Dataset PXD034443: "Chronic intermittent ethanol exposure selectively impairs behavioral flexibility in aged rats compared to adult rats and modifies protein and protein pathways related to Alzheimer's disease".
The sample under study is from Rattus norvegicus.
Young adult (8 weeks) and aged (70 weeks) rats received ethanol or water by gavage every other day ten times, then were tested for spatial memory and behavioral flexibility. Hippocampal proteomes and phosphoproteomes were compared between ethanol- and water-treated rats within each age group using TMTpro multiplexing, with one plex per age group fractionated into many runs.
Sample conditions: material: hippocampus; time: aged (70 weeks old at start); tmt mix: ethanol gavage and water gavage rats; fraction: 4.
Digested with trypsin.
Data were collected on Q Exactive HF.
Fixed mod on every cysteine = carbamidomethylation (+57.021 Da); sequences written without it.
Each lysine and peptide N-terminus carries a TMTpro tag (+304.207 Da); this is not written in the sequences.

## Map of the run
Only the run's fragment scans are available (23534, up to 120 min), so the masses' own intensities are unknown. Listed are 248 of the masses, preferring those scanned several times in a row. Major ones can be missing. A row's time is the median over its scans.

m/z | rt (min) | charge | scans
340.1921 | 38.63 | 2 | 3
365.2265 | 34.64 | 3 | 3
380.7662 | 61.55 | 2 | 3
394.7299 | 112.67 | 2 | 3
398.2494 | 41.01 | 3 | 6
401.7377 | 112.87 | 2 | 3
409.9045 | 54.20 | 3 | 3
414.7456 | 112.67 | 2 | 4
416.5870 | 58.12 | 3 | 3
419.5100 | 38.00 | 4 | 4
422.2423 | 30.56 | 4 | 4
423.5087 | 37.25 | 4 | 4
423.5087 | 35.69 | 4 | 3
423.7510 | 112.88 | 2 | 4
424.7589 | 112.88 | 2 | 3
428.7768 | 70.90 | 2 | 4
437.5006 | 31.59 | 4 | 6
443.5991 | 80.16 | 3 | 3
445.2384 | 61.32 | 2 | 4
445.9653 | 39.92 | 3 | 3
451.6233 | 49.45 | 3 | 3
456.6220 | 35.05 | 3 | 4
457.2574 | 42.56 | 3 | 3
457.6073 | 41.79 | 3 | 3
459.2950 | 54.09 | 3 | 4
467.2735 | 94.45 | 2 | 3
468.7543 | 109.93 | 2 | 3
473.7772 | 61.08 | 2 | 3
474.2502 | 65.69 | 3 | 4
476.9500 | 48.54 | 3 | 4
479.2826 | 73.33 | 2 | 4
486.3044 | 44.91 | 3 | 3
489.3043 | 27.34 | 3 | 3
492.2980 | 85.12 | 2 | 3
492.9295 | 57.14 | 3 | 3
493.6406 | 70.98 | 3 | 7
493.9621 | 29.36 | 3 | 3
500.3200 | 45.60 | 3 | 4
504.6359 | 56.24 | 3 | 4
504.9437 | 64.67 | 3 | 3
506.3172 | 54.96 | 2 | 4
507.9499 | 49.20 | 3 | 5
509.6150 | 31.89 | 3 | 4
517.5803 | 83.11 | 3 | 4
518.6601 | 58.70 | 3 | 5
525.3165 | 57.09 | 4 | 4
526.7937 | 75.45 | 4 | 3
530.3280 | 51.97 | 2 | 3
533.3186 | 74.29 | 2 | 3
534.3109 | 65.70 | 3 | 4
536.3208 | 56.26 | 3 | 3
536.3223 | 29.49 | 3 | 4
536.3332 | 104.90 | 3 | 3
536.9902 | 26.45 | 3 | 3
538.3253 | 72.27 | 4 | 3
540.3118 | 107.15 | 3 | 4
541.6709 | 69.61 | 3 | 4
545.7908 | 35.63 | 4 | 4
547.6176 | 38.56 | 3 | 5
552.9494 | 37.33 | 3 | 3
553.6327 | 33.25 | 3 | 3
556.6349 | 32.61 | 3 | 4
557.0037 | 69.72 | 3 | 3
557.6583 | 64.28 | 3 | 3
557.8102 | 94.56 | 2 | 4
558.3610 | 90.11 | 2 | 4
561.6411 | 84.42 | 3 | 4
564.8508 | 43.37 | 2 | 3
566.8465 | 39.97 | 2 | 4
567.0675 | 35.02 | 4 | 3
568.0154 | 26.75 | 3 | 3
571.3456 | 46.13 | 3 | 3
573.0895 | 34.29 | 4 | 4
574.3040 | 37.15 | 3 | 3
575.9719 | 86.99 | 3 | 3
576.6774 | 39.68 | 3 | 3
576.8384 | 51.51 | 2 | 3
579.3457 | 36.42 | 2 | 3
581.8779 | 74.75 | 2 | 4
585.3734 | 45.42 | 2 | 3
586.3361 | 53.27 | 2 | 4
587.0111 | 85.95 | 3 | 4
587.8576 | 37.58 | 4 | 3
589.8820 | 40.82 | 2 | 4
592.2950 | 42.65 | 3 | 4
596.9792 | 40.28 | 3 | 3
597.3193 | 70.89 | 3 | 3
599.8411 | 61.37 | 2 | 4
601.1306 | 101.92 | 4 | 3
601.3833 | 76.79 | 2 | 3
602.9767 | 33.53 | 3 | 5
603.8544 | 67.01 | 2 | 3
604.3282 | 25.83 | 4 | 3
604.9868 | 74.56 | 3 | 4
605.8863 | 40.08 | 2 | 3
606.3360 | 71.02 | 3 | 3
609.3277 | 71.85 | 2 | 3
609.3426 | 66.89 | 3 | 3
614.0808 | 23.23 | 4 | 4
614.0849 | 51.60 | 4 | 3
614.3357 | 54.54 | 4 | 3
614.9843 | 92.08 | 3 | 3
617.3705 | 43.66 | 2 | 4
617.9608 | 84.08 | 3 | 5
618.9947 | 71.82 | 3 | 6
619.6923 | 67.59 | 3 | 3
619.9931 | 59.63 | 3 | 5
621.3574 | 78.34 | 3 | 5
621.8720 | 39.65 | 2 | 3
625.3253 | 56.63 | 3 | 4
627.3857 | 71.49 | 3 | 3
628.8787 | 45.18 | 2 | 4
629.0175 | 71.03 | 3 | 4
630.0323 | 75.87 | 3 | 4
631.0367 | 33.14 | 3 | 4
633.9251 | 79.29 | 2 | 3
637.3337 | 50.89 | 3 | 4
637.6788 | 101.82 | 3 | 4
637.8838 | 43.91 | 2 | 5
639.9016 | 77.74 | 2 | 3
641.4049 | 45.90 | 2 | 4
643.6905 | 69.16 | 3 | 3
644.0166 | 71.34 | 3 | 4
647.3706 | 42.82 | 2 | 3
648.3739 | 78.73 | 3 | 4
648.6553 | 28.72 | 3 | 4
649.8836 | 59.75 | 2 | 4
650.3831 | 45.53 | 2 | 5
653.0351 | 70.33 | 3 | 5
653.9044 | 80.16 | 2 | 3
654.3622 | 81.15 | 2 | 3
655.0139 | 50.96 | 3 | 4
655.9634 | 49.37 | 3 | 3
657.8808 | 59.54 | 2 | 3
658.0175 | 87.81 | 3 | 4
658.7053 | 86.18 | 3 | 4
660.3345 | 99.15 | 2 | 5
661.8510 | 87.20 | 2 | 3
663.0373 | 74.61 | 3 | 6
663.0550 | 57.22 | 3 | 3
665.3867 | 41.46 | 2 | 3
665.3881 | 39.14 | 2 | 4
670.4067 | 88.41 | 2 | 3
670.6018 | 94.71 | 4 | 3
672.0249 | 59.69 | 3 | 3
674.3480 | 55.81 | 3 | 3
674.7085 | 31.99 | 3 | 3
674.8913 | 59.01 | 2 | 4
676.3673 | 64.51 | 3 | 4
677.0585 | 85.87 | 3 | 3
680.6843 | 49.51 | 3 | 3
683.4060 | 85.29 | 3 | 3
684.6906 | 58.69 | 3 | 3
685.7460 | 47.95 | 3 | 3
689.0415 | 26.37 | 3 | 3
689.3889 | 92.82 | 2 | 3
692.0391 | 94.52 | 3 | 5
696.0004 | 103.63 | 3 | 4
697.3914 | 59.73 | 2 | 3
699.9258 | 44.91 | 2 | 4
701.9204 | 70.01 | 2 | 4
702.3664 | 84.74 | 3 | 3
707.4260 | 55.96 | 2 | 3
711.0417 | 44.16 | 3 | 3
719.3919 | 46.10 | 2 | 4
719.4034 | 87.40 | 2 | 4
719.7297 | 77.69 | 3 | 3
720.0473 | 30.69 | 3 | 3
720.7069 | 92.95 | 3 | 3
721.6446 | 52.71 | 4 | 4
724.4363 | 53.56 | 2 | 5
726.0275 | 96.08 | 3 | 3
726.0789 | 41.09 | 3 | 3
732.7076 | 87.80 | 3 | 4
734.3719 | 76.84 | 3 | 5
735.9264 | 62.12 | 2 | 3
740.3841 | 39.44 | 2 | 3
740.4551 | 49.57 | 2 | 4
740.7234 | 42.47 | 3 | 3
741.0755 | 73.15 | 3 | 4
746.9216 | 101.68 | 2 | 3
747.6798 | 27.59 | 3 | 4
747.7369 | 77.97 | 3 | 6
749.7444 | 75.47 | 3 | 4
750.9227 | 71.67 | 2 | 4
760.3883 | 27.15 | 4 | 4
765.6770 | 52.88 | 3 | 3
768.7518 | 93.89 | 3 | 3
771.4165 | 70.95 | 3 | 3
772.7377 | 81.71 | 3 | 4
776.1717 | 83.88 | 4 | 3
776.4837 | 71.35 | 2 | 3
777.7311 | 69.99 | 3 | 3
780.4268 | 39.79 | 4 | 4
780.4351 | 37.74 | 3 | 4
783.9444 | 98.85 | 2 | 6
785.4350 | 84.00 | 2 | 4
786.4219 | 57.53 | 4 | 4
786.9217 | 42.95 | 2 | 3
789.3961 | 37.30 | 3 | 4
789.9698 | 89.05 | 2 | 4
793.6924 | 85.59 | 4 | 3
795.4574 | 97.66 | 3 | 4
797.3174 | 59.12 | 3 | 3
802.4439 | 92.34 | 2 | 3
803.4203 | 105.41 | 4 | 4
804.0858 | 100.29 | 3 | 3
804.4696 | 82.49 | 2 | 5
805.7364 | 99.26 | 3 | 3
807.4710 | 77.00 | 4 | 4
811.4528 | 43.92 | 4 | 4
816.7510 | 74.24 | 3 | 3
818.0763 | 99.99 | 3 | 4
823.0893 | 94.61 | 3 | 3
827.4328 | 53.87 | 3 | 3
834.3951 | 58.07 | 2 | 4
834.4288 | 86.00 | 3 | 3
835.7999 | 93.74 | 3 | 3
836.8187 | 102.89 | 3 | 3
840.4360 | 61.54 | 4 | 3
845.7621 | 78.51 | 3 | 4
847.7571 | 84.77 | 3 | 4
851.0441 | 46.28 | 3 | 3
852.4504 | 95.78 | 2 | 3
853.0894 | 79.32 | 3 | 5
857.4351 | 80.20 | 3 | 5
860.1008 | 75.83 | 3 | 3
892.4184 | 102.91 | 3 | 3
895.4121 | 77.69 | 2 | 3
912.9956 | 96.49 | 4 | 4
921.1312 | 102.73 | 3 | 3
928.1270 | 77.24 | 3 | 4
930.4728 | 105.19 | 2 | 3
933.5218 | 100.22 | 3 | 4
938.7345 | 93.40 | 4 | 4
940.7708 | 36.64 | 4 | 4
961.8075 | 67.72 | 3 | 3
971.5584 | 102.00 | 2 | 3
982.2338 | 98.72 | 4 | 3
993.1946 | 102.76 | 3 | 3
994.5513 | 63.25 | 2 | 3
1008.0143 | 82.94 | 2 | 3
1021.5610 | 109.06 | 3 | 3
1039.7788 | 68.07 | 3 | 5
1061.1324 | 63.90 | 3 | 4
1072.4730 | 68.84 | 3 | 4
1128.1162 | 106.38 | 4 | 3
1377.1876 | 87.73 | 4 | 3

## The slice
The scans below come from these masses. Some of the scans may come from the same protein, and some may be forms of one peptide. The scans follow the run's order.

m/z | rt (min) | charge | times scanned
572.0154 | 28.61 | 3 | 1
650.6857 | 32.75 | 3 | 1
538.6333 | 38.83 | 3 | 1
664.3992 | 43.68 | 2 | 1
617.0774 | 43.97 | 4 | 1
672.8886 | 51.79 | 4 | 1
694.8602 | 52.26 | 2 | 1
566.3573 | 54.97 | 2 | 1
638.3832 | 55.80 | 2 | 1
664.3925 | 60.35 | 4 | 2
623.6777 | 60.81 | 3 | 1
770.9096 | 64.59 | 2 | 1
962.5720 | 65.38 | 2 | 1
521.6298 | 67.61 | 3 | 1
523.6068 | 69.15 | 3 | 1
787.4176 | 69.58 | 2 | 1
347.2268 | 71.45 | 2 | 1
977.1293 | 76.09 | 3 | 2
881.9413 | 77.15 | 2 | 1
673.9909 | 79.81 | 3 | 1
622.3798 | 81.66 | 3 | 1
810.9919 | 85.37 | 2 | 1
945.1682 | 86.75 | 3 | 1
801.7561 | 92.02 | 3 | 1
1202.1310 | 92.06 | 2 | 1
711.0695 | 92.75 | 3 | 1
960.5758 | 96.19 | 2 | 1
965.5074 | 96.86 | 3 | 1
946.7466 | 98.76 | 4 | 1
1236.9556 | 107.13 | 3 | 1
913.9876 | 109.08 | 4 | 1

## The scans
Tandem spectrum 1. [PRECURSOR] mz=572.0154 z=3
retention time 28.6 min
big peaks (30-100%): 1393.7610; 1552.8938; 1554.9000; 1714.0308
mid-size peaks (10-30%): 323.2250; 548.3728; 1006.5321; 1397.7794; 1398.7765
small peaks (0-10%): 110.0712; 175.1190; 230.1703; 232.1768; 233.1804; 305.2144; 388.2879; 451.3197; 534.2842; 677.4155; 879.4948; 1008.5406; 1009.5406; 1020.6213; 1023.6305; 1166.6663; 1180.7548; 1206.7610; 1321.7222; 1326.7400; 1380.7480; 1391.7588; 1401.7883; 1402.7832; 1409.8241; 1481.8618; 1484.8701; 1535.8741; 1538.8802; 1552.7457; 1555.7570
Peptide call: NDAKEPK (confidence 90%)
Protein: ArfGAP with dual PH domains 1 (Adap1, A0A8I5ZRW6)
Peak assignments: 451.3197 y1 +K, 548.3728 y2 +P, 677.4155 y3 +E, 1180.7548 y5 +AK, 534.2842 b2 +ND, 1166.6663 b5 +AKE, 1714.0308 precursor, 305.2144 intact tag

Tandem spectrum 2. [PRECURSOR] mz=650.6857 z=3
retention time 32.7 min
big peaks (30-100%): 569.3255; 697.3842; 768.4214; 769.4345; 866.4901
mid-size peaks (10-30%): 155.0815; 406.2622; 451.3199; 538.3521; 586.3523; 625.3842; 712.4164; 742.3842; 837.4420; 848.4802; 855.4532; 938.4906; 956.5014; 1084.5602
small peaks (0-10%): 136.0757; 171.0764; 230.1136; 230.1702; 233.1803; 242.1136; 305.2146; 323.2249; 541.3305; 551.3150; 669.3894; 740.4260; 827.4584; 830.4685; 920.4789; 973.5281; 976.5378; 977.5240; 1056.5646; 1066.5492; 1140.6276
Peptide call: TYQASTQPGSSSK (confidence 99%)
Protein: Cyclin-dependent kinase-like 5 (Cdkl5, A0ABK0LP10)
Peak assignments: 451.3199 y1 +K, 538.3521 y2 +S, 625.3842 y3 +S, 712.4164 y4 +S, 769.4345 y5 +G, 866.4901 y6 +P, 406.2622 b1 +T, 569.3255 b2 +Y, 697.3842 b3 +Q, 768.4214 b4 +A, 855.4532 b5 +S, 956.5014 b6 +T, 1084.5602 b7 +Q, 848.4802 y6-H2O, 976.5378 y7-H2O, 977.5240 y7-NH3, 551.3150 b2-H2O, 837.4420 b5-H2O, 938.4906 b6-H2O, 1066.5492 b7-H2O, 541.3305 a2, 669.3894 a3, 740.4260 a4, 827.4584 a5, 1056.5646 a7, 155.0815 internal PG, 230.1136 internal TQ, 242.1136 internal PGS, 136.0757 imm(Y), 305.2146 intact tag

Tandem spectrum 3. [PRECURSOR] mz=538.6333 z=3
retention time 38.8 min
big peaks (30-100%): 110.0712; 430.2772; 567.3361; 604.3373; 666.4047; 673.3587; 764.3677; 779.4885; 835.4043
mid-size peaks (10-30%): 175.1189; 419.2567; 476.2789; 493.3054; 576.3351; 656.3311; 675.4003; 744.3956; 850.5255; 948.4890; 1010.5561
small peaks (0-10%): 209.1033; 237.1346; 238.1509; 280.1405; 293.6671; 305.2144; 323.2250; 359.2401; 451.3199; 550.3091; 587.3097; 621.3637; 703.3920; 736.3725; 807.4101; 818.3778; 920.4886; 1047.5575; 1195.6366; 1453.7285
Peptide call: NGQCALVHAALR (confidence 99%)
Protein: Protein TANC2 (Tanc2, F1LTE0)
Peak assignments: 175.1189 y1 +R, 359.2401 y3 +AL, 430.2772 y4 +A, 567.3361 y5 +H, 666.4047 y6 +V, 779.4885 y7 +L, 850.5255 y8 +A, 1010.5561 y9 +C, 1195.6366 y11 +GQ, 419.2567 b1 +N, 476.2789 b2 +G, 604.3373 b3 +Q, 764.3677 b4 +C, 835.4043 b5 +A, 948.4890 b6 +L, 1047.5575 b7 +V, 550.3091 y5-NH3, 587.3097 b3-NH3, 818.3778 b5-NH3, 736.3725 a4, 807.4101 a5, 920.4886 a6, 209.1033 internal HA, 237.1346 internal VH, 280.1405 internal HAA, 110.0712 imm(H), 305.2144 intact tag

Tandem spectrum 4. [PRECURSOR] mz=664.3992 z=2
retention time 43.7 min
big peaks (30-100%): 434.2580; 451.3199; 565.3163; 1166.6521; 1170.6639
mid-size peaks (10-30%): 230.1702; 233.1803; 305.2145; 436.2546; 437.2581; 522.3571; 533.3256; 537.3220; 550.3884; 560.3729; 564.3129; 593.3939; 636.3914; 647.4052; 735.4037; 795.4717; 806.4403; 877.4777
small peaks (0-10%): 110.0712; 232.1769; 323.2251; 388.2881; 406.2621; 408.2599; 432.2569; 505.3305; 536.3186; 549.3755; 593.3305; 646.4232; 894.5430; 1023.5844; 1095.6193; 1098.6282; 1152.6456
Peptide call: EVMAAAK (confidence 98%)
Protein: Oxidoreductase NAD-binding domain-containing protein 1 (Oxnad1, A6KFX2)
Peak assignments: 451.3199 y1 +K, 522.3571 y2 +A, 593.3939 y3 +A, 795.4717 y5 +MA, 894.5430 y6 +V, 434.2580 b1 +E, 533.3256 b2 +V, 735.4037 b4 +MA, 806.4403 b5 +A, 877.4777 b6 +A, 646.4232 y4-H2O, 647.4052 y4-NH3, 406.2621 a1, 505.3305 a2, 305.2145 intact tag

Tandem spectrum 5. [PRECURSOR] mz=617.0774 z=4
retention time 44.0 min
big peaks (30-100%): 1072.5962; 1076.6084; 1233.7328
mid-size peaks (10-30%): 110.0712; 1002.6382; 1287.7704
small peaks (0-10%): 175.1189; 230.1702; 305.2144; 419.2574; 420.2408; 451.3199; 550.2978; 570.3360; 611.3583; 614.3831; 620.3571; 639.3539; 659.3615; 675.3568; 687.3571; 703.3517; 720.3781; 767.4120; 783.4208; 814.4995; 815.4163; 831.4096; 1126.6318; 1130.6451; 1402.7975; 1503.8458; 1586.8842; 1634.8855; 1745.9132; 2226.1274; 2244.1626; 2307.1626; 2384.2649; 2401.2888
Peptide call: NMHQM(+15.99)TDGLDKPGQIR (confidence 80%) / NM(+15.99)HQMTDGLDKPGQIR (confidence 20%)
Protein: Sodium- and chloride-dependent GABA transporter 1 (Slc6a1, P23978)
Peak assignments for the leading candidate: 175.1189 y1 +R, 570.3360 y5, 1002.6382 y6 +K, 1287.7704 y9 +GLD, 1402.7975 y10 +D, 1503.8458 y11 +T, 419.2574 b1 +N, 550.2978 b2 +M, 687.3571 b3 +H, 815.4163 b4 +Q, 1586.8842 y12-CH4SO, 659.3615 a3, 110.0712 imm(H), 305.2144 intact tag

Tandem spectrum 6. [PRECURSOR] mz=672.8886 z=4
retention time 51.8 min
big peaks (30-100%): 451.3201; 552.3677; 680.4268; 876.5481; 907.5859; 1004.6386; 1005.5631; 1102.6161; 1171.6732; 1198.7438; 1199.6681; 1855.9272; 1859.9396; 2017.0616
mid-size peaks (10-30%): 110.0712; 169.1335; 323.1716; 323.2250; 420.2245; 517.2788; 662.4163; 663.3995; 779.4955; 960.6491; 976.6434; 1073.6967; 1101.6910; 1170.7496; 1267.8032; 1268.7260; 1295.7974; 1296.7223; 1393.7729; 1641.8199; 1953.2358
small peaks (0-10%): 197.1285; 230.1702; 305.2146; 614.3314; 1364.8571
Peptide call: SKT(+79.97)PPPPPPPQPVQTK (confidence 70%) / S(+79.97)KTPPPPPPPQPVQTK (confidence 25%)
Protein: Adenomatous polyposis coli protein (Apc, P70478)
Peak assignments for the leading candidate: 451.3201 y1 +K, 552.3677 y2 +T, 680.4268 y3 +Q, 779.4955 y4 +V, 876.5481 y5 +P, 1005.5631 b3 +SKT(+79.97), 1102.6161 b4 +P, 1199.6681 b5 +P, 1296.7223 b6 +P, 1393.7729 b7 +P, 662.4163 y3-H2O, 663.3995 y3-NH3, 907.5859 b3-H3PO4, 1004.6386 b4-H3PO4, 1101.6910 b5-H3PO4, 1198.7438 b6-H3PO4, 1295.7974 b7-H3PO4, 1171.6732 a5, 1268.7260 a6, 169.1335 internal PV-CO, 197.1285 internal PV, 323.1716 internal PPQ, 420.2245 internal PPPQ, 517.2788 internal PPPPQ, 614.3314 internal PPPPPQ, 305.2146 intact tag

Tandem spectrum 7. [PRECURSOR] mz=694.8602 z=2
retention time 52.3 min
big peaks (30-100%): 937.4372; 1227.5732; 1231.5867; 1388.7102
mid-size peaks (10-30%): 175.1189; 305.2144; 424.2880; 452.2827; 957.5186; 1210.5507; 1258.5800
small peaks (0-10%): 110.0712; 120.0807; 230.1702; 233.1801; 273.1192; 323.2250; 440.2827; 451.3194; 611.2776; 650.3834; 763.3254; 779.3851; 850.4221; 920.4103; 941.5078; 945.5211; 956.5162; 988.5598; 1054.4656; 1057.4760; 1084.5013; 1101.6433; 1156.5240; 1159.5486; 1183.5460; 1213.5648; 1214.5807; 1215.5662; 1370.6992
Peptide call: FPTQSSFDR (confidence 99%)
Protein: Protein TANC2 (Tanc2, F1LTE0)
Peak assignments: 175.1189 y1 +R, 611.2776 y5, 937.4372 y8 +PTQ, 452.2827 b1 +F, 650.3834 b3 +PT, 273.1192 y2-NH3, 920.4103 y8-NH3, 424.2880 a1, 1388.7102 precursor, 120.0807 imm(F), 305.2144 intact tag

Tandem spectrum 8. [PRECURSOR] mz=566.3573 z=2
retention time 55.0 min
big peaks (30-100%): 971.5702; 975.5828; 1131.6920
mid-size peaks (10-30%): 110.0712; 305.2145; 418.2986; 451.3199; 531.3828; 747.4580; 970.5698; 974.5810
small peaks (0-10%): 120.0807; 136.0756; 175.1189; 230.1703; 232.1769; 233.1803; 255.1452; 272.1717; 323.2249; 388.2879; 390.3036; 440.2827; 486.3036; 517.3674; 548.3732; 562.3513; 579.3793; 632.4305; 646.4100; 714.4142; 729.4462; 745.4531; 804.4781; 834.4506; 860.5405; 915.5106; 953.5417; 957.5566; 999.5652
Peptide call: LVETIPR (confidence 80%) / LVETLPR (confidence 15%)
Protein: Family with sequence similarity 217, member B (Fam217b, D3ZSF0)
Peak assignments for the leading candidate: 175.1189 y1 +R, 272.1717 y2 +P, 486.3036 y4 +TI, 714.4142 y6 +VE, 418.2986 b1 +L, 517.3674 b2 +V, 646.4100 b3 +E, 747.4580 b4 +T, 860.5405 b5 +I, 255.1452 y2-NH3, 729.4462 b4-H2O, 390.3036 a1, 305.2145 intact tag

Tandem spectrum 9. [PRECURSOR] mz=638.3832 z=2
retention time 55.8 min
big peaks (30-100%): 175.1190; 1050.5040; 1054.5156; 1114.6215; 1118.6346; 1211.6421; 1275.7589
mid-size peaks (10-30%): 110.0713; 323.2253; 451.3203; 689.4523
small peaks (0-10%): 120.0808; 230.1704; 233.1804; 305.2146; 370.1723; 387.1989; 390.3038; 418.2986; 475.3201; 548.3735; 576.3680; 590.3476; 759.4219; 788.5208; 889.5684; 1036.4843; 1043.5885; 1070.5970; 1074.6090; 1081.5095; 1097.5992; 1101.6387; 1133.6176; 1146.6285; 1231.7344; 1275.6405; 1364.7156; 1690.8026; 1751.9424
Peptide call: GITIVTPDR (confidence 80%)
Protein: ArfGAP with dual PH domains 1 (Adap1, A0A8I5ZRW6), if the peptide is right
Peak assignments: 175.1190 y1 +R, 387.1989 y3 +PD, 475.3201 b2 +GI, 576.3680 b3 +T, 689.4523 b4 +I, 788.5208 b5 +V, 889.5684 b6 +T, 1101.6387 b8 +PD, 370.1723 y3-NH3, 548.3735 a3, 1275.7589 precursor, 305.2146 intact tag

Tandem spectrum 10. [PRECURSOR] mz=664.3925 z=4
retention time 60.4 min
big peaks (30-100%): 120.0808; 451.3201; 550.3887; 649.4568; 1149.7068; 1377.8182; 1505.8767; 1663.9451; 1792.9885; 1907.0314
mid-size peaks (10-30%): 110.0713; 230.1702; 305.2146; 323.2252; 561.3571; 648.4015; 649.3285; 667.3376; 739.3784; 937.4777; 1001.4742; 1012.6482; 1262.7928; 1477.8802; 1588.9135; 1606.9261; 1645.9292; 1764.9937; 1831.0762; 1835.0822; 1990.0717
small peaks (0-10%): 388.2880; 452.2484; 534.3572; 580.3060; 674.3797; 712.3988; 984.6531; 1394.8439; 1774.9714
Peptide call: LERPVIHIDQTGENVVVK (confidence 99%)
Protein: Amine oxidase [flavin-containing] B (Maob, P19643)
Peak assignments: 451.3201 y1 +K, 550.3887 y2 +V, 649.4568 y3 +V, 1012.6482 b6, 1149.7068 b7 +H, 1262.7928 b8 +I, 1377.8182 b9 +D, 1505.8767 b10 +Q, 1606.9261 b11 +T, 1663.9451 b12 +G, 1792.9885 b13 +E, 1907.0314 b14 +N, 1588.9135 b11-H2O, 1645.9292 b12-H2O, 1774.9714 b13-H2O, 984.6531 a6, 1477.8802 a10, 1764.9937 a13, 110.0713 imm(H), 305.2146 intact tag

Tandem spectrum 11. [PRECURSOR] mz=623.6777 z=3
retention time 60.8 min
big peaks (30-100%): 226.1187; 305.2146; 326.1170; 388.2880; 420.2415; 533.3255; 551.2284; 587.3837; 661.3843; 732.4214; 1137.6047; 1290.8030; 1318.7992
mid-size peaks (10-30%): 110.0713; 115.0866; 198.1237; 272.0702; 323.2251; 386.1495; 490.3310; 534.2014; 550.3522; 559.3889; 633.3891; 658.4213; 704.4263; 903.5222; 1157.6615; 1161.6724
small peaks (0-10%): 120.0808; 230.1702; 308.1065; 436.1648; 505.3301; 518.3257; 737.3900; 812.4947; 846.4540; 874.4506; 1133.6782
Peptide call: DIQAPGKPQCF (confidence 99%)
Protein: Elongator complex protein 1 (Elp1, Q8VHU4)
Peak assignments: 326.1170 y2 +CF, 551.2284 y4 +PQ, 1137.6047 y7 +PGK, 420.2415 b1 +D, 533.3255 b2 +I, 661.3843 b3 +Q, 732.4214 b4 +A, 1318.7992 b7 +PGK, 308.1065 y2-H2O, 436.1648 y3-H2O, 534.2014 y4-NH3, 505.3301 a2, 633.3891 a3, 704.4263 a4, 1290.8030 a7, 198.1237 internal PQ-CO, 226.1187 internal PQ, 386.1495 internal PQC, 490.3310 internal GK, 587.3837 internal PGK, 658.4213 internal KPQ, 812.4947 internal PGKPQ, 120.0808 imm(F), 305.2146 intact tag

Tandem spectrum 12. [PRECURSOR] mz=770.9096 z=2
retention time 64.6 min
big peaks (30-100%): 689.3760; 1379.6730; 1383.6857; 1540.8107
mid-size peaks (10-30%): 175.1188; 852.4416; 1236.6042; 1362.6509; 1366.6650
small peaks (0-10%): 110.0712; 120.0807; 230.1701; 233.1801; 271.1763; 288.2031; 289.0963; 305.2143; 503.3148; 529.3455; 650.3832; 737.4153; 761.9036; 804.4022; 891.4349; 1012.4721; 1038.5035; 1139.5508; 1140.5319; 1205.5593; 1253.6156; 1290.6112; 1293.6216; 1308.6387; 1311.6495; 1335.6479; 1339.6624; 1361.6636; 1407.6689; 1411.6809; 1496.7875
Peptide call: PTFSDCQLLR (confidence 99%)
Protein: ArfGAP with dual PH domains 1 (Adap1, A0A8I5ZRW6)
Peak assignments: 175.1188 y1 +R, 288.2031 y2 +L, 529.3455 y4 +QL, 689.3760 y5 +C, 804.4022 y6 +D, 891.4349 y7 +S, 1038.5035 y8 +F, 1139.5508 y9 +T, 503.3148 b2 +PT, 650.3832 b3 +F, 737.4153 b4 +S, 852.4416 b5 +D, 1012.4721 b6 +C, 1140.5319 b7 +Q, 1253.6156 b8 +L, 271.1763 y2-NH3, 761.9036 precursor-H2O^2, 1540.8107 precursor, 120.0807 imm(F), 305.2143 intact tag

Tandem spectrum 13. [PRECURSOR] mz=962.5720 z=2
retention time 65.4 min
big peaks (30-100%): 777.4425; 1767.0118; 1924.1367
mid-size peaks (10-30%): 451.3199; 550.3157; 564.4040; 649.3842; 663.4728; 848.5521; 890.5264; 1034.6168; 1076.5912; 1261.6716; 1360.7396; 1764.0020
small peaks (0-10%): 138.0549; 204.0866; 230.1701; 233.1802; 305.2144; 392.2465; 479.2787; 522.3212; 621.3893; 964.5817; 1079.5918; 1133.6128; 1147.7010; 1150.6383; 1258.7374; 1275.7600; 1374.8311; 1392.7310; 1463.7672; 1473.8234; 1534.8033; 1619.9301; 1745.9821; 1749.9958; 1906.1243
Peptide call: SSAVQLADGQVLK (confidence 99%)
Protein: Elongator complex protein 1 (Elp1, Q8VHU4)
Peak assignments: 451.3199 y1 +K, 564.4040 y2 +L, 663.4728 y3 +V, 848.5521 y5 +GQ, 1034.6168 y7 +AD, 1147.7010 y8 +L, 1275.7600 y9 +Q, 1374.8311 y10 +V, 392.2465 b1 +S, 479.2787 b2 +S, 550.3157 b3 +A, 649.3842 b4 +V, 777.4425 b5 +Q, 890.5264 b6 +L, 1076.5912 b8 +AD, 1133.6128 b9 +G, 1261.6716 b10 +Q, 1360.7396 b11 +V, 1473.8234 b12 +L, 1258.7374 y9-NH3, 522.3212 a3, 621.3893 a4, 1924.1367 precursor, 305.2144 intact tag

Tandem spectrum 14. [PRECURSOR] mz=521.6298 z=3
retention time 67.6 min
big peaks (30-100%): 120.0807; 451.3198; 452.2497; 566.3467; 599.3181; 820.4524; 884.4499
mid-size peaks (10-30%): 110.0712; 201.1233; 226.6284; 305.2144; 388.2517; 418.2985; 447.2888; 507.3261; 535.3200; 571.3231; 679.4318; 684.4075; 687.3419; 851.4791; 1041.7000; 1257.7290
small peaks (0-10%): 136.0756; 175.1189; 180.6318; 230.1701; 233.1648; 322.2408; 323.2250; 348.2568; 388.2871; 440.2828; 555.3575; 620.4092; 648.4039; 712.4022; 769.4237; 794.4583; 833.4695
Peptide call: M(+15.99)FIGDLDK (confidence 99%)
Protein: Protein Shroom2 (Shroom2, Q7TP36)
Peak assignments: 451.3198 y1 +K, 566.3467 y2 +D, 679.4318 y3 +L, 794.4583 y4 +D, 851.4791 y5 +G, 452.2497 b1 +M(+15.99), 599.3181 b2 +F, 712.4022 b3 +I, 769.4237 b4 +G, 884.4499 b5 +D, 833.4695 y5-H2O, 535.3200 b2-CH4SO, 648.4039 b3-CH4SO, 820.4524 b5-CH4SO, 571.3231 a2, 684.4075 a3, 120.0807 imm(F), 305.2144 intact tag

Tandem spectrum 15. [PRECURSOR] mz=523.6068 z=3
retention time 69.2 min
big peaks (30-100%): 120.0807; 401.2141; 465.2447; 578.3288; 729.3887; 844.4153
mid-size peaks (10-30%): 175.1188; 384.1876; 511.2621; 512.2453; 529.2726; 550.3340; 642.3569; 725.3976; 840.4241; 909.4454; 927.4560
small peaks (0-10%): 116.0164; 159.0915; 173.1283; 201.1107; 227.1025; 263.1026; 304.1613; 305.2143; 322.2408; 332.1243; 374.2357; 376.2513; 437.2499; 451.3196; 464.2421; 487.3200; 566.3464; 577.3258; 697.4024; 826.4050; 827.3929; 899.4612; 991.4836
Peptide call: CLFDSLQPER (confidence 99%)
Protein: Protein Shroom2 (Shroom2, Q7TP36)
Peak assignments: 175.1188 y1 +R, 304.1613 y2 +E, 401.2141 y3 +P, 201.1107 y3^2, 529.2726 y4 +Q, 642.3569 y5 +L, 729.3887 y6 +S, 844.4153 y7 +D, 991.4836 y8 +F, 465.2447 b1 +C, 578.3288 b2 +L, 725.3976 b3 +F, 840.4241 b4 +D, 927.4560 b5 +S, 384.1876 y3-NH3, 511.2621 y4-H2O, 512.2453 y4-NH3, 826.4050 y7-H2O, 827.3929 y7-NH3, 909.4454 b5-H2O, 437.2499 a1, 550.3340 a2, 697.4024 a3, 899.4612 a5, 227.1025 internal PE, 263.1026 internal FD, 120.0807 imm(F), 305.2143 intact tag

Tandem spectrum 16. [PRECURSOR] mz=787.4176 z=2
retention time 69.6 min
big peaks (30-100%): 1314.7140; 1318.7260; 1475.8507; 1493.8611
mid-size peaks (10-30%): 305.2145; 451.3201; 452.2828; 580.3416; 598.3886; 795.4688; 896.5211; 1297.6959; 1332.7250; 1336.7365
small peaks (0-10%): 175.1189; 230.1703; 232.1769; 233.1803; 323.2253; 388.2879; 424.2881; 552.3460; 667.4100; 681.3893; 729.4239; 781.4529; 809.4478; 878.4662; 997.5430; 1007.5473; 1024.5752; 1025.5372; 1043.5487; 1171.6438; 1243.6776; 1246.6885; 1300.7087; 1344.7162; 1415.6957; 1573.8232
Peptide call: FQTGAS(+79.97)FK (confidence 99%)
Protein: Isoform XA of Plasma membrane calcium-transporting ATPase 4 (Atp2b4, Q64542-2)
Peak assignments: 451.3201 y1 +K, 598.3886 y2 +F, 452.2828 b1 +F, 580.3416 b2 +Q, 681.3893 b3 +T, 809.4478 b5 +GA, 667.4100 y3-H3PO4, 795.4688 y5-H3PO4, 896.5211 y6-H3PO4, 1024.5752 y7-H3PO4, 878.4662 b6-H3PO4, 1025.5372 b7-H3PO4, 424.2881 a1, 552.3460 a2, 781.4529 a5, 1573.8232 precursor, 305.2145 intact tag

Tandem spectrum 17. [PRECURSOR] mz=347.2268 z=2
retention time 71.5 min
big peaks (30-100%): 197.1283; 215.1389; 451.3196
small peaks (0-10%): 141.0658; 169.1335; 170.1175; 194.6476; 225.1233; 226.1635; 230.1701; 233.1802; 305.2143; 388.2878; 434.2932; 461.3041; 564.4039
Peptide call: not identified

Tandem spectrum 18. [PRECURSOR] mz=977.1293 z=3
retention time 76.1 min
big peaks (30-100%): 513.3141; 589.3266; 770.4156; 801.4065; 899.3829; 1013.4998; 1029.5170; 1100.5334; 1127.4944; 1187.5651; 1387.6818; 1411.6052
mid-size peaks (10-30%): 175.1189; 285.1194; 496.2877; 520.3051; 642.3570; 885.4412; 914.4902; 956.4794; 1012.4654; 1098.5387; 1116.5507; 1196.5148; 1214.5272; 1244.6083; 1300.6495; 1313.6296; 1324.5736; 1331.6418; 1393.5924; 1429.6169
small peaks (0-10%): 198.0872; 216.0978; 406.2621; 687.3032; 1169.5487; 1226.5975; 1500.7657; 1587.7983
Peptide call: TNS(+79.97)PDLDSQSLSLSSGADQEPLQR (confidence 99%)
Protein: Actin-binding LIM protein 2 (Ablim2, Q6KC51)
Peak assignments: 175.1189 y1 +R, 513.3141 y4 +PLQ, 642.3570 y5 +E, 770.4156 y6 +Q, 885.4412 y7 +D, 956.4794 y8 +A, 1013.4998 y9 +G, 1100.5334 y10 +S, 1187.5651 y11 +S, 1300.6495 y12 +L, 1387.6818 y13 +S, 1500.7657 y14 +L, 1587.7983 y15 +S, 406.2621 b1 +T, 520.3051 b2 +N, 687.3032 b3 +S(+79.97), 899.3829 b5 +PD, 1012.4654 b6 +L, 1127.4944 b7 +D, 1214.5272 b8 +S, 1429.6169 b10 +QS, 496.2877 y4-NH3, 1169.5487 y11-H2O, 589.3266 b3-H3PO4, 801.4065 b5-H3PO4, 914.4902 b6-H3PO4, 1029.5170 b7-H3PO4, 1116.5507 b8-H3PO4, 1196.5148 b8-H2O, 1244.6083 b9-H3PO4, 1324.5736 b9-H2O, 1331.6418 b10-H3PO4, 1411.6052 b10-H2O, 198.0872 internal SQ-H2O, 216.0978 internal SQ

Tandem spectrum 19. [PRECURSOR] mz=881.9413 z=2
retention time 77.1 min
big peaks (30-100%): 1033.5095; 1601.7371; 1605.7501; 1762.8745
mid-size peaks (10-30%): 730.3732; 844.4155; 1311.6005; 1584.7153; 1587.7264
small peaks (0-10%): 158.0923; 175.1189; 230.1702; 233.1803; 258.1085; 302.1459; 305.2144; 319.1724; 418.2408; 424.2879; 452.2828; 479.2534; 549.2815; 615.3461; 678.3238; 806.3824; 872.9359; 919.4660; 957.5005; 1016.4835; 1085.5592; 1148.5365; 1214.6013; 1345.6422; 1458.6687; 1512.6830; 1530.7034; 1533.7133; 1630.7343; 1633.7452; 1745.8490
Peptide call: FYDNIQEMVGSR (confidence 99%)
Protein: Sodium- and chloride-dependent GABA transporter 1 (Slc6a1, P23978)
Peak assignments: 175.1189 y1 +R, 319.1724 y3 +GS, 418.2408 y4 +V, 549.2815 y5 +M, 678.3238 y6 +E, 806.3824 y7 +Q, 919.4660 y8 +I, 1033.5095 y9 +N, 1148.5365 y10 +D, 1311.6005 y11 +Y, 452.2828 b1 +F, 615.3461 b2 +Y, 730.3732 b3 +D, 844.4155 b4 +N, 957.5005 b5 +I, 1085.5592 b6 +Q, 1214.6013 b7 +E, 1345.6422 b8 +M, 158.0923 y1-NH3, 302.1459 y3-NH3, 1016.4835 y9-NH3, 424.2879 a1, 872.9359 precursor-H2O^2, 1762.8745 precursor, 305.2144 intact tag

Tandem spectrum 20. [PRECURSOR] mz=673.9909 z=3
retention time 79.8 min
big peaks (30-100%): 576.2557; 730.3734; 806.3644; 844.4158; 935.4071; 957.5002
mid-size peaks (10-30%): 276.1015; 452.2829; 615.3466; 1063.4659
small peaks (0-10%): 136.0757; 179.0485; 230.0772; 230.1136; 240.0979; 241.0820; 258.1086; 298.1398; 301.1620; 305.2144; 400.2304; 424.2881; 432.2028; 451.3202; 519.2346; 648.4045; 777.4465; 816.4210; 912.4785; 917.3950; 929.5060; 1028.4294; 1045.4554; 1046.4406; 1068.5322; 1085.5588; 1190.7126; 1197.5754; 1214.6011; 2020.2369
Relative to scan 19, the neutral mass is about 257.08 Da heavier. Recurring here: scan 19's b1, b2, b3, b4, b5, b6 and b7. Moved by the same mass: scan 19's y1 to 432.2028 (y3 here), y3 to 576.2557 (y5 here), y5 to 806.3644 (y7 here), y6 to 935.4071 (y8 here), y7 to 1063.4659 (y9 here).
Peptide call: FYDNIQEMVGSRPC (confidence 99%)
Protein: Sodium- and chloride-dependent GABA transporter 1 (Slc6a1, P23978)
Peak assignments: 179.0485 y1 +C, 276.1015 y2 +P, 432.2028 y3 +R, 519.2346 y4 +S, 576.2557 y5 +G, 806.3644 y7 +MV, 935.4071 y8 +E, 1063.4659 y9 +Q, 452.2829 b1 +F, 615.3466 b2 +Y, 730.3734 b3 +D, 844.4158 b4 +N, 957.5002 b5 +I, 1085.5588 b6 +Q, 1214.6011 b7 +E, 917.3950 y8-H2O, 1045.4554 y9-H2O, 1046.4406 y9-NH3, 1068.5322 b6-NH3, 1197.5754 b7-NH3, 424.2881 a1, 816.4210 a4, 929.5060 a5, 230.0772 internal DN, 230.1136 internal QE-CO, 240.0979 internal QE-H2O, 258.1086 internal QE, 301.1620 internal GSR, 400.2304 internal VGSR, 136.0757 imm(Y), 305.2144 intact tag

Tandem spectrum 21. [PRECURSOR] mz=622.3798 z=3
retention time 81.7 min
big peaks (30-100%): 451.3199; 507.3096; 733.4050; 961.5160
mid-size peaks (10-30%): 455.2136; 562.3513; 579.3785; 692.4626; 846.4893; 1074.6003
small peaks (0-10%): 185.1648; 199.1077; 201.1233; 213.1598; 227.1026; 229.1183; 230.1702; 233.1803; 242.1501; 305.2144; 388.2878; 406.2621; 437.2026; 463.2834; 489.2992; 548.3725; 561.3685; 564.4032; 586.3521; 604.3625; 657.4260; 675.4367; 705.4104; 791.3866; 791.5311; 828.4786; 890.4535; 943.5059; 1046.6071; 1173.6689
Peptide call: TTPELDIVLQK (confidence 99%)
Protein: Elongator complex protein 1 (Elp1, Q8VHU4)
Peak assignments: 451.3199 y1 +K, 579.3785 y2 +Q, 692.4626 y3 +L, 791.5311 y4 +V, 406.2621 b1 +T, 507.3096 b2 +T, 604.3625 b3 +P, 733.4050 b4 +E, 846.4893 b5 +L, 961.5160 b6 +D, 1074.6003 b7 +I, 1173.6689 b8 +V, 561.3685 y2-H2O, 562.3513 y2-NH3, 675.4367 y3-NH3, 489.2992 b2-H2O, 586.3521 b3-H2O, 828.4786 b5-H2O, 943.5059 b6-H2O, 705.4104 a4, 1046.6071 a7, 185.1648 internal IV-CO, 199.1077 internal TP, 201.1233 internal LD-CO, 213.1598 internal IV, 227.1026 internal PE, 229.1183 internal LD, 242.1501 internal LQ, 455.2136 internal PELD, 305.2144 intact tag

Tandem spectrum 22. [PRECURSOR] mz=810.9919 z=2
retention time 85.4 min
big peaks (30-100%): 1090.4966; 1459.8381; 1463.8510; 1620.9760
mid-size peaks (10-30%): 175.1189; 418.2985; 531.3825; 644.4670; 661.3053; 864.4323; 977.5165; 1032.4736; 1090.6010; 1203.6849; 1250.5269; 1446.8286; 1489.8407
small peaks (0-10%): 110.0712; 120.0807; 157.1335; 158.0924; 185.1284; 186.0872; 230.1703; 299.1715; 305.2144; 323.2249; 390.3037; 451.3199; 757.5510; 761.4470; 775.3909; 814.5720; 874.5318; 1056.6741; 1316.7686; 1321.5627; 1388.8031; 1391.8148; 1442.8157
Peptide call: LLILGGANINYR (confidence 99%)
Protein: Protein TANC2 (Tanc2, F1LTE0)
Peak assignments: 175.1189 y1 +R, 864.4323 y8, 977.5165 y9 +L, 1090.6010 y10 +I, 1203.6849 y11 +L, 418.2985 b1 +L, 531.3825 b2 +L, 644.4670 b3 +I, 757.5510 b4 +L, 814.5720 b5 +G, 1056.6741 b8 +GAN, 158.0924 y1-NH3, 390.3037 a1, 1620.9760 precursor, 186.0872 internal GGA, 299.1715 internal ANI, 305.2144 intact tag

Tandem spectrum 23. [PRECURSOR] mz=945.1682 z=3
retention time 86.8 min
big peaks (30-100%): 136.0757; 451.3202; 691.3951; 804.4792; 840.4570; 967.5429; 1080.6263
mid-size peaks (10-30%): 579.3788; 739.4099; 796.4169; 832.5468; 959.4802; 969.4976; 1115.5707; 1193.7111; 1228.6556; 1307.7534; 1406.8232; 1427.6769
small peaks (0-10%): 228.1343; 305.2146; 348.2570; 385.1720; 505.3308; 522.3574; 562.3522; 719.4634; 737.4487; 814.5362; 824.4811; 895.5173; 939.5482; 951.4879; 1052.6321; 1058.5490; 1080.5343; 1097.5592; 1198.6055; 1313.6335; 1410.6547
Peptide call: SLGELYILNVNDTQETCQK (confidence 99%)
Protein: WD repeat domain 59 (Wdr59, A0A8I6G9F8)
Peak assignments: 451.3202 y1 +K, 579.3788 y2 +Q, 739.4099 y3 +C, 840.4570 y4 +T, 969.4976 y5 +E, 1097.5592 y6 +Q, 1198.6055 y7 +T, 1313.6335 y8 +D, 1427.6769 y9 +N, 505.3308 b2 +SL, 562.3522 b3 +G, 691.3951 b4 +E, 804.4792 b5 +L, 967.5429 b6 +Y, 1080.6263 b7 +I, 1193.7111 b8 +L, 1307.7534 b9 +N, 1406.8232 b10 +V, 951.4879 y5-H2O, 1080.5343 y6-NH3, 1410.6547 y9-NH3, 939.5482 a6, 1052.6321 a7, 228.1343 internal LN, 136.0757 imm(Y), 305.2146 intact tag

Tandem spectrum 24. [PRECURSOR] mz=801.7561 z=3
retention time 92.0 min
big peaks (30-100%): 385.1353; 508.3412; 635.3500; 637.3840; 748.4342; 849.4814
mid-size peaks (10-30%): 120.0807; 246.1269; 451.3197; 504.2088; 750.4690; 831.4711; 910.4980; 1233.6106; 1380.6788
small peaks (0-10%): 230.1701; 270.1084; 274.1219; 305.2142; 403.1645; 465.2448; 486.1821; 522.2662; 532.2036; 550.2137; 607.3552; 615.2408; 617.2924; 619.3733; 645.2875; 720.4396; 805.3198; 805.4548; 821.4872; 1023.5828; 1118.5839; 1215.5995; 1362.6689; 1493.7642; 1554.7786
Peptide call: CGILTPGDDFLCLEGK (confidence 99%)
Protein: Isoform XA of Plasma membrane calcium-transporting ATPase 4 (Atp2b4, Q64542-2) (or a close relative)
Peak assignments: 451.3197 y1 +K, 508.3412 y2 +G, 637.3840 y3 +E, 750.4690 y4 +L, 910.4980 y5 +C, 1023.5828 y6 +L, 1554.7786 y11, 465.2448 b1 +C, 522.2662 b2 +G, 635.3500 b3 +I, 748.4342 b4 +L, 849.4814 b5 +T, 1118.5839 b8 +PGD, 1233.6106 b9 +D, 1380.6788 b10 +F, 1493.7642 b11 +L, 619.3733 y3-H2O, 831.4711 b5-H2O, 1215.5995 b9-H2O, 1362.6689 b10-H2O, 607.3552 a3, 720.4396 a4, 821.4872 a5, 246.1269 internal LC-CO, 270.1084 internal PGD, 274.1219 internal LC, 385.1353 internal PGDD, 403.1645 internal CLE, 532.2036 internal PGDDF, 645.2875 internal PGDDFL, 120.0807 imm(F), 305.2142 intact tag

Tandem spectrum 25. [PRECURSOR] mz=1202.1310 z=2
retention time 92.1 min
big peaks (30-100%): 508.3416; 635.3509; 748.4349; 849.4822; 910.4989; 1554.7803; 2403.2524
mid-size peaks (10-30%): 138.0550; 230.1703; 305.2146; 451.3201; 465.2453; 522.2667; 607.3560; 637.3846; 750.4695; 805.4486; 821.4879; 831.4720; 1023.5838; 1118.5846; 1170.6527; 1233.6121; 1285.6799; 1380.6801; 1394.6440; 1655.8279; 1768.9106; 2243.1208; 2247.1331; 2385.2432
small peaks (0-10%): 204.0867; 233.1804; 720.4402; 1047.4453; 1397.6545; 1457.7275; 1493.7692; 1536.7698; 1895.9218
Same neutral mass as scan 24, at another charge and at about the same time. The peaks in common include scan 24's b11, y1, y2, y3, y4, y5, y6 and y11.
Peptide call: CGILTPGDDFLCLEGK (confidence 99%)
Protein: Isoform XA of Plasma membrane calcium-transporting ATPase 4 (Atp2b4, Q64542-2) (or a close relative)
Peak assignments: 451.3201 y1 +K, 508.3416 y2 +G, 637.3846 y3 +E, 750.4695 y4 +L, 910.4989 y5 +C, 1023.5838 y6 +L, 1170.6527 y7 +F, 1285.6799 y8 +D, 1457.7275 y10 +GD, 1554.7803 y11 +P, 1655.8279 y12 +T, 1768.9106 y13 +L, 465.2453 b1 +C, 522.2667 b2 +G, 635.3509 b3 +I, 748.4349 b4 +L, 849.4822 b5 +T, 1118.5846 b8 +PGD, 1233.6121 b9 +D, 1380.6801 b10 +F, 1493.7692 b11 +L, 1895.9218 b14 +CLE, 1536.7698 y11-H2O, 831.4720 b5-H2O, 607.3560 a3, 720.4402 a4, 821.4879 a5, 2403.2524 precursor, 305.2146 intact tag

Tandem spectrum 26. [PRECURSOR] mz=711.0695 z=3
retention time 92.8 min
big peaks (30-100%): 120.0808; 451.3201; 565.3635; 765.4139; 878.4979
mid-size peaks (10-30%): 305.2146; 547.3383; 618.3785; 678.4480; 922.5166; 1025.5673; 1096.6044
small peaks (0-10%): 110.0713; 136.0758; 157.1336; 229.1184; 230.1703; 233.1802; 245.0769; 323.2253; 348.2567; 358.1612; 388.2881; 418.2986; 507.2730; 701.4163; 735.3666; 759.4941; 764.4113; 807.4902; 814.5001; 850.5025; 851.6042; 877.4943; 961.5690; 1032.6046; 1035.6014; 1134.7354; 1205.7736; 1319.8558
Peptide call: LEAM(+15.99)LFAIDEINK (confidence 99%)
Protein: Metabotropic glutamate receptor 3 (Grm3, P31422)
Peak assignments: 451.3201 y1 +K, 565.3635 y2 +N, 678.4480 y3 +I, 807.4902 y4 +E, 922.5166 y5 +D, 1035.6014 y6 +I, 418.2986 b1 +L, 547.3383 b2 +E, 618.3785 b3 +A, 765.4139 b4 +M(+15.99), 878.4979 b5 +L, 1025.5673 b6 +F, 1096.6044 b7 +A, 701.4163 b4-CH4SO, 814.5001 b5-CH4SO, 961.5690 b6-CH4SO, 1032.6046 b7-CH4SO, 850.5025 a5, 229.1184 internal ID, 245.0769 internal DE, 358.1612 internal IDE, 120.0808 imm(F), 305.2146 intact tag

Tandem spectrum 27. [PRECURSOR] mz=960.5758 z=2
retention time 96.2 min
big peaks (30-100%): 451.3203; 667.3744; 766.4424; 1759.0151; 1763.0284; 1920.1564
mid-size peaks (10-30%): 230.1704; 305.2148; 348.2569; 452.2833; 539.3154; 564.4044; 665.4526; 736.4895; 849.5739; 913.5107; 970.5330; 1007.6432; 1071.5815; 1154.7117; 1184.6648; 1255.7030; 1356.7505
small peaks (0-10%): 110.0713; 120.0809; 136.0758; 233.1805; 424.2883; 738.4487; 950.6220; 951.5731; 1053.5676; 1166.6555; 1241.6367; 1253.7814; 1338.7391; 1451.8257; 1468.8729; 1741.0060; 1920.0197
Peptide call: FSQVFGTLATLK (confidence 99%)
Protein: Transmembrane protein 186 (Tmem186, Q4KLZ1)
Peak assignments: 451.3203 y1 +K, 564.4044 y2 +L, 665.4526 y3 +T, 736.4895 y4 +A, 849.5739 y5 +L, 950.6220 y6 +T, 1007.6432 y7 +G, 1154.7117 y8 +F, 1253.7814 y9 +V, 1468.8729 y11 +SQ, 452.2833 b1 +F, 539.3154 b2 +S, 667.3744 b3 +Q, 766.4424 b4 +V, 913.5107 b5 +F, 970.5330 b6 +G, 1071.5815 b7 +T, 1184.6648 b8 +L, 1255.7030 b9 +A, 1356.7505 b10 +T, 1053.5676 b7-H2O, 1166.6555 b8-H2O, 1338.7391 b10-H2O, 1451.8257 b11-H2O, 424.2883 a1, 738.4487 a4, 951.5731 precursor-H2O^2, 1920.1564 precursor, 120.0809 imm(F), 305.2148 intact tag

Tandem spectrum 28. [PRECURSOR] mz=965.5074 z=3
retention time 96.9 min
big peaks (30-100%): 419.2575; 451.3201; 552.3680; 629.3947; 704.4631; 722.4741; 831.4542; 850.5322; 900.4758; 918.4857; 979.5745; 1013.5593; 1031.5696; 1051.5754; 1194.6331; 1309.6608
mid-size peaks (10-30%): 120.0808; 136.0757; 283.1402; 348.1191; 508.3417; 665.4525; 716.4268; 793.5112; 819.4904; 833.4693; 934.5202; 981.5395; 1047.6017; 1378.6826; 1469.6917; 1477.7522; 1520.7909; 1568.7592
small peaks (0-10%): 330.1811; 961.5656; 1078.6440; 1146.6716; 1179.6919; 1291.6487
Peptide call: NPLSDSLYDCVFTVEGAGLTK (confidence 99%)
Protein: Protein-glutamine gamma-glutamyltransferase 2 (Tgm2, Q9WVJ6)
Peak assignments: 451.3201 y1 +K, 552.3680 y2 +T, 665.4525 y3 +L, 722.4741 y4 +G, 793.5112 y5 +A, 850.5322 y6 +G, 979.5745 y7 +E, 1078.6440 y8 +V, 1179.6919 y9 +T, 419.2575 b1 +N, 629.3947 b3 +PL, 716.4268 b4 +S, 831.4542 b5 +D, 918.4857 b6 +S, 1031.5696 b7 +L, 1194.6331 b8 +Y, 1309.6608 b9 +D, 1469.6917 b10 +C, 1568.7592 b11 +V, 704.4631 y4-H2O, 961.5656 y7-H2O, 900.4758 b6-H2O, 1013.5593 b7-H2O, 1291.6487 b9-H2O, 120.0808 imm(F), 136.0757 imm(Y)

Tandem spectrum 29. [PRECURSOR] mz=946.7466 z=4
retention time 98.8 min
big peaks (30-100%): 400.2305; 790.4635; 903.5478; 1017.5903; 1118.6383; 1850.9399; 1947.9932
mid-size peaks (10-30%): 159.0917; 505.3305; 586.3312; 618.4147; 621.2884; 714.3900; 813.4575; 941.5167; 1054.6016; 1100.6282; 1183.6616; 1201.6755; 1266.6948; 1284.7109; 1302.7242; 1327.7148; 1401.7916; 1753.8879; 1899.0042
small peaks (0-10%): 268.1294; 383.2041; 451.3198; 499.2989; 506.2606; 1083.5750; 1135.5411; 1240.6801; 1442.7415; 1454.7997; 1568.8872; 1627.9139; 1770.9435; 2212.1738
Peptide call: unidentified

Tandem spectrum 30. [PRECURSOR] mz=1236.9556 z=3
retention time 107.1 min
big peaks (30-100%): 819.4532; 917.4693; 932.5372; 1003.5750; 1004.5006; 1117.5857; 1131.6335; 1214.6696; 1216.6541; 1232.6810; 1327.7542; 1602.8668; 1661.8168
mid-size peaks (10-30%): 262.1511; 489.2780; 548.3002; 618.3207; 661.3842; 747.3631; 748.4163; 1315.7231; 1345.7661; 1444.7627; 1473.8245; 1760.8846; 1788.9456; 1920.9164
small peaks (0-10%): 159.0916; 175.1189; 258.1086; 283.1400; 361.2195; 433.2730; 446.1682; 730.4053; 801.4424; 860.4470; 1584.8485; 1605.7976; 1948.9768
Peptide call: QDLSAIAQTLQEWCVGCEVVLSGIEEQVSR (confidence 99%)
Protein: COP9 signalosome subunit 7A (Cops7a, G3V8Z9)
Peak assignments: 175.1189 y1 +R, 262.1511 y2 +S, 361.2195 y3 +V, 489.2780 y4 +Q, 618.3207 y5 +E, 747.3631 y6 +E, 860.4470 y7 +I, 917.4693 y8 +G, 1004.5006 y9 +S, 1117.5857 y10 +L, 1216.6541 y11 +V, 1315.7231 y12 +V, 1444.7627 y13 +E, 1661.8168 y15 +GC, 1760.8846 y16 +V, 1920.9164 y17 +C, 433.2730 b1 +Q, 548.3002 b2 +D, 661.3842 b3 +L, 748.4163 b4 +S, 819.4532 b5 +A, 932.5372 b6 +I, 1003.5750 b7 +A, 1131.6335 b8 +Q, 1232.6810 b9 +T, 1345.7661 b10 +L, 1473.8245 b11 +Q, 1602.8668 b12 +E, 1788.9456 b13 +W, 1948.9768 b14 +C, 730.4053 b4-H2O, 801.4424 b5-H2O, 1214.6696 b9-H2O, 1327.7542 b10-H2O, 1584.8485 b12-H2O, 258.1086 internal QE, 446.1682 internal VGCE, 159.0916 imm(W)

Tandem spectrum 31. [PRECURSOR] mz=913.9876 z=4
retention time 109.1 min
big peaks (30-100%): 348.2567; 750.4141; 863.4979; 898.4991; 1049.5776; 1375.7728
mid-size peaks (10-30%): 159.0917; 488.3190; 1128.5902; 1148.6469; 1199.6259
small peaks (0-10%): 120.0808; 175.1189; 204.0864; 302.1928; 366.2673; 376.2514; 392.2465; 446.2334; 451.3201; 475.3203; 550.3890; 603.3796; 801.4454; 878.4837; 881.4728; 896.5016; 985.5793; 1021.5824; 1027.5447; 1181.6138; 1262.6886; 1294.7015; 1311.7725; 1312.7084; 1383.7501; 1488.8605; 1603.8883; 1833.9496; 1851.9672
Peptide call: AVQM(+15.99)LWVNLIM(+15.99)DTFASLALATEPPTDSLLR (confidence 99%)
Protein: Isoform XA of Plasma membrane calcium-transporting ATPase 4 (Atp2b4, Q64542-2) (or a close relative)
Peak assignments: 175.1189 y1 +R, 488.3190 y4 +SLL, 801.4454 y7 +PTD, 898.4991 y8 +P, 1027.5447 y9 +E, 1128.5902 y10 +T, 1199.6259 y11 +A, 1312.7084 y12 +L, 1383.7501 y13 +A, 376.2514 b1 +A, 475.3203 b2 +V, 603.3796 b3 +Q, 750.4141 b4 +M(+15.99), 863.4979 b5 +L, 1049.5776 b6 +W, 1148.6469 b7 +V, 1262.6886 b8 +N, 1375.7728 b9 +L, 1488.8605 b10 +I, 1851.9672 b13 +M(+15.99)DT, 881.4728 y8-NH3, 1181.6138 y11-H2O, 1294.7015 y12-H2O, 985.5793 b6-CH4SO, 1311.7725 b9-CH4SO, 1833.9496 b13-H2O, 348.2567 a1, 1021.5824 a6, 120.0808 imm(F), 159.0917 imm(W)

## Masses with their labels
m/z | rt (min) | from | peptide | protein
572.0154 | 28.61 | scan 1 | NDAKEPK | Adap1
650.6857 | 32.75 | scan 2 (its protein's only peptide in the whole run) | TYQASTQPGSSSK | Cdkl5 (rests on one peptide)
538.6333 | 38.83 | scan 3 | NGQCALVHAALR | Tanc2
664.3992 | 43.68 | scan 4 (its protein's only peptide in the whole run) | EVMAAAK | Oxnad1 (rests on one peptide)
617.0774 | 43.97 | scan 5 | NMHQM(+15.99)TDGLDKPGQIR (site uncertain) | Slc6a1
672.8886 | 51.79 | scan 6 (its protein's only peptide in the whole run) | SKT(+79.97)PPPPPPPQPVQTK (site uncertain) | Apc (rests on one peptide)
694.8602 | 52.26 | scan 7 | FPTQSSFDR | Tanc2
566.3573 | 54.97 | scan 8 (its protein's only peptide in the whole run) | LVETIPR (I or L uncertain) | Fam217b (rests on one peptide)
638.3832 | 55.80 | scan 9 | GITIVTPDR (uncertain) | Adap1, if the peptide is right
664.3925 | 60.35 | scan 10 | LERPVIHIDQTGENVVVK | Maob
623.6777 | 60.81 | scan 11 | DIQAPGKPQCF | Elp1
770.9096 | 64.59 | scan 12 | PTFSDCQLLR | Adap1
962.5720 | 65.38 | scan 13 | SSAVQLADGQVLK | Elp1
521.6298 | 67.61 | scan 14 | M(+15.99)FIGDLDK | Shroom2
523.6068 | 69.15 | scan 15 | CLFDSLQPER | Shroom2
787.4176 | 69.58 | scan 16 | FQTGAS(+79.97)FK | Atp2b4
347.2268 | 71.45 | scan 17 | unassigned | -
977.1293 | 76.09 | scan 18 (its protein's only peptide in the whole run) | TNS(+79.97)PDLDSQSLSLSSGADQEPLQR | Ablim2 (rests on one peptide)
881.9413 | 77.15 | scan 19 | FYDNIQEMVGSR | Slc6a1
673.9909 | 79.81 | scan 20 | FYDNIQEMVGSRPC | Slc6a1
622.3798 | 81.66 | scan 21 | TTPELDIVLQK | Elp1
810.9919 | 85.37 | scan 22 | LLILGGANINYR | Tanc2
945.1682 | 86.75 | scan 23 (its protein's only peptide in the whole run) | SLGELYILNVNDTQETCQK | Wdr59 (rests on one peptide)
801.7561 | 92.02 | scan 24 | CGILTPGDDFLCLEGK | Atp2b4 (or a close relative)
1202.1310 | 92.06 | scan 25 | CGILTPGDDFLCLEGK | Atp2b4 (or a close relative)
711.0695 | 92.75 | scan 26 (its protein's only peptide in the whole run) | LEAM(+15.99)LFAIDEINK | Grm3 (rests on one peptide)
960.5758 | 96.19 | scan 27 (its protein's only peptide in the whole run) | FSQVFGTLATLK | Tmem186 (rests on one peptide)
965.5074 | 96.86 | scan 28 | NPLSDSLYDCVFTVEGAGLTK | Tgm2
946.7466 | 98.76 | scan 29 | unassigned | -
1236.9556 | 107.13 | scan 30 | QDLSAIAQTLQEWCVGCEVVLSGIEEQVSR | Cops7a
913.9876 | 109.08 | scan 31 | AVQM(+15.99)LWVNLIM(+15.99)DTFASLALATEPPTDSLLR | Atp2b4 (or a close relative)

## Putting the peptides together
- Scans 1 and 12: 2 peptides of ArfGAP with dual PH domains 1 (Adap1, A0A8I5ZRW6). These scans cover residues 146-155 and 216-222 of its 424 residues. Scan 9 may belong here too.
- Scans 3, 7 and 22: 3 peptides of Protein TANC2 (Tanc2, F1LTE0). These scans cover residues 695-703, 868-879 and 950-961 of its 1992 residues.
- Scans 5, 19 and 20: 3 peptides of Sodium- and chloride-dependent GABA transporter 1 (Slc6a1, P23978). These scans cover residues 196-211 and 480-493 of its 599 residues.
- Scans 11, 13 and 21: 3 peptides of Elongator complex protein 1 (Elp1, Q8VHU4). These scans cover residues 14-24, 567-579 and 846-856 of its 1331 residues.
- Scans 14 and 15: 2 peptides of Protein Shroom2 (Shroom2, Q7TP36). These scans cover residues 1297-1304 and 1412-1421 of its 1423 residues.
- Scans 16, 24, 25 and 31: 3 peptides of Isoform XA of Plasma membrane calcium-transporting ATPase 4 (Atp2b4, Q64542-2). These scans cover residues 710-725, 872-901 and 1110-1117 of its 1169 residues. 2 of the peptides could also come from a close relative.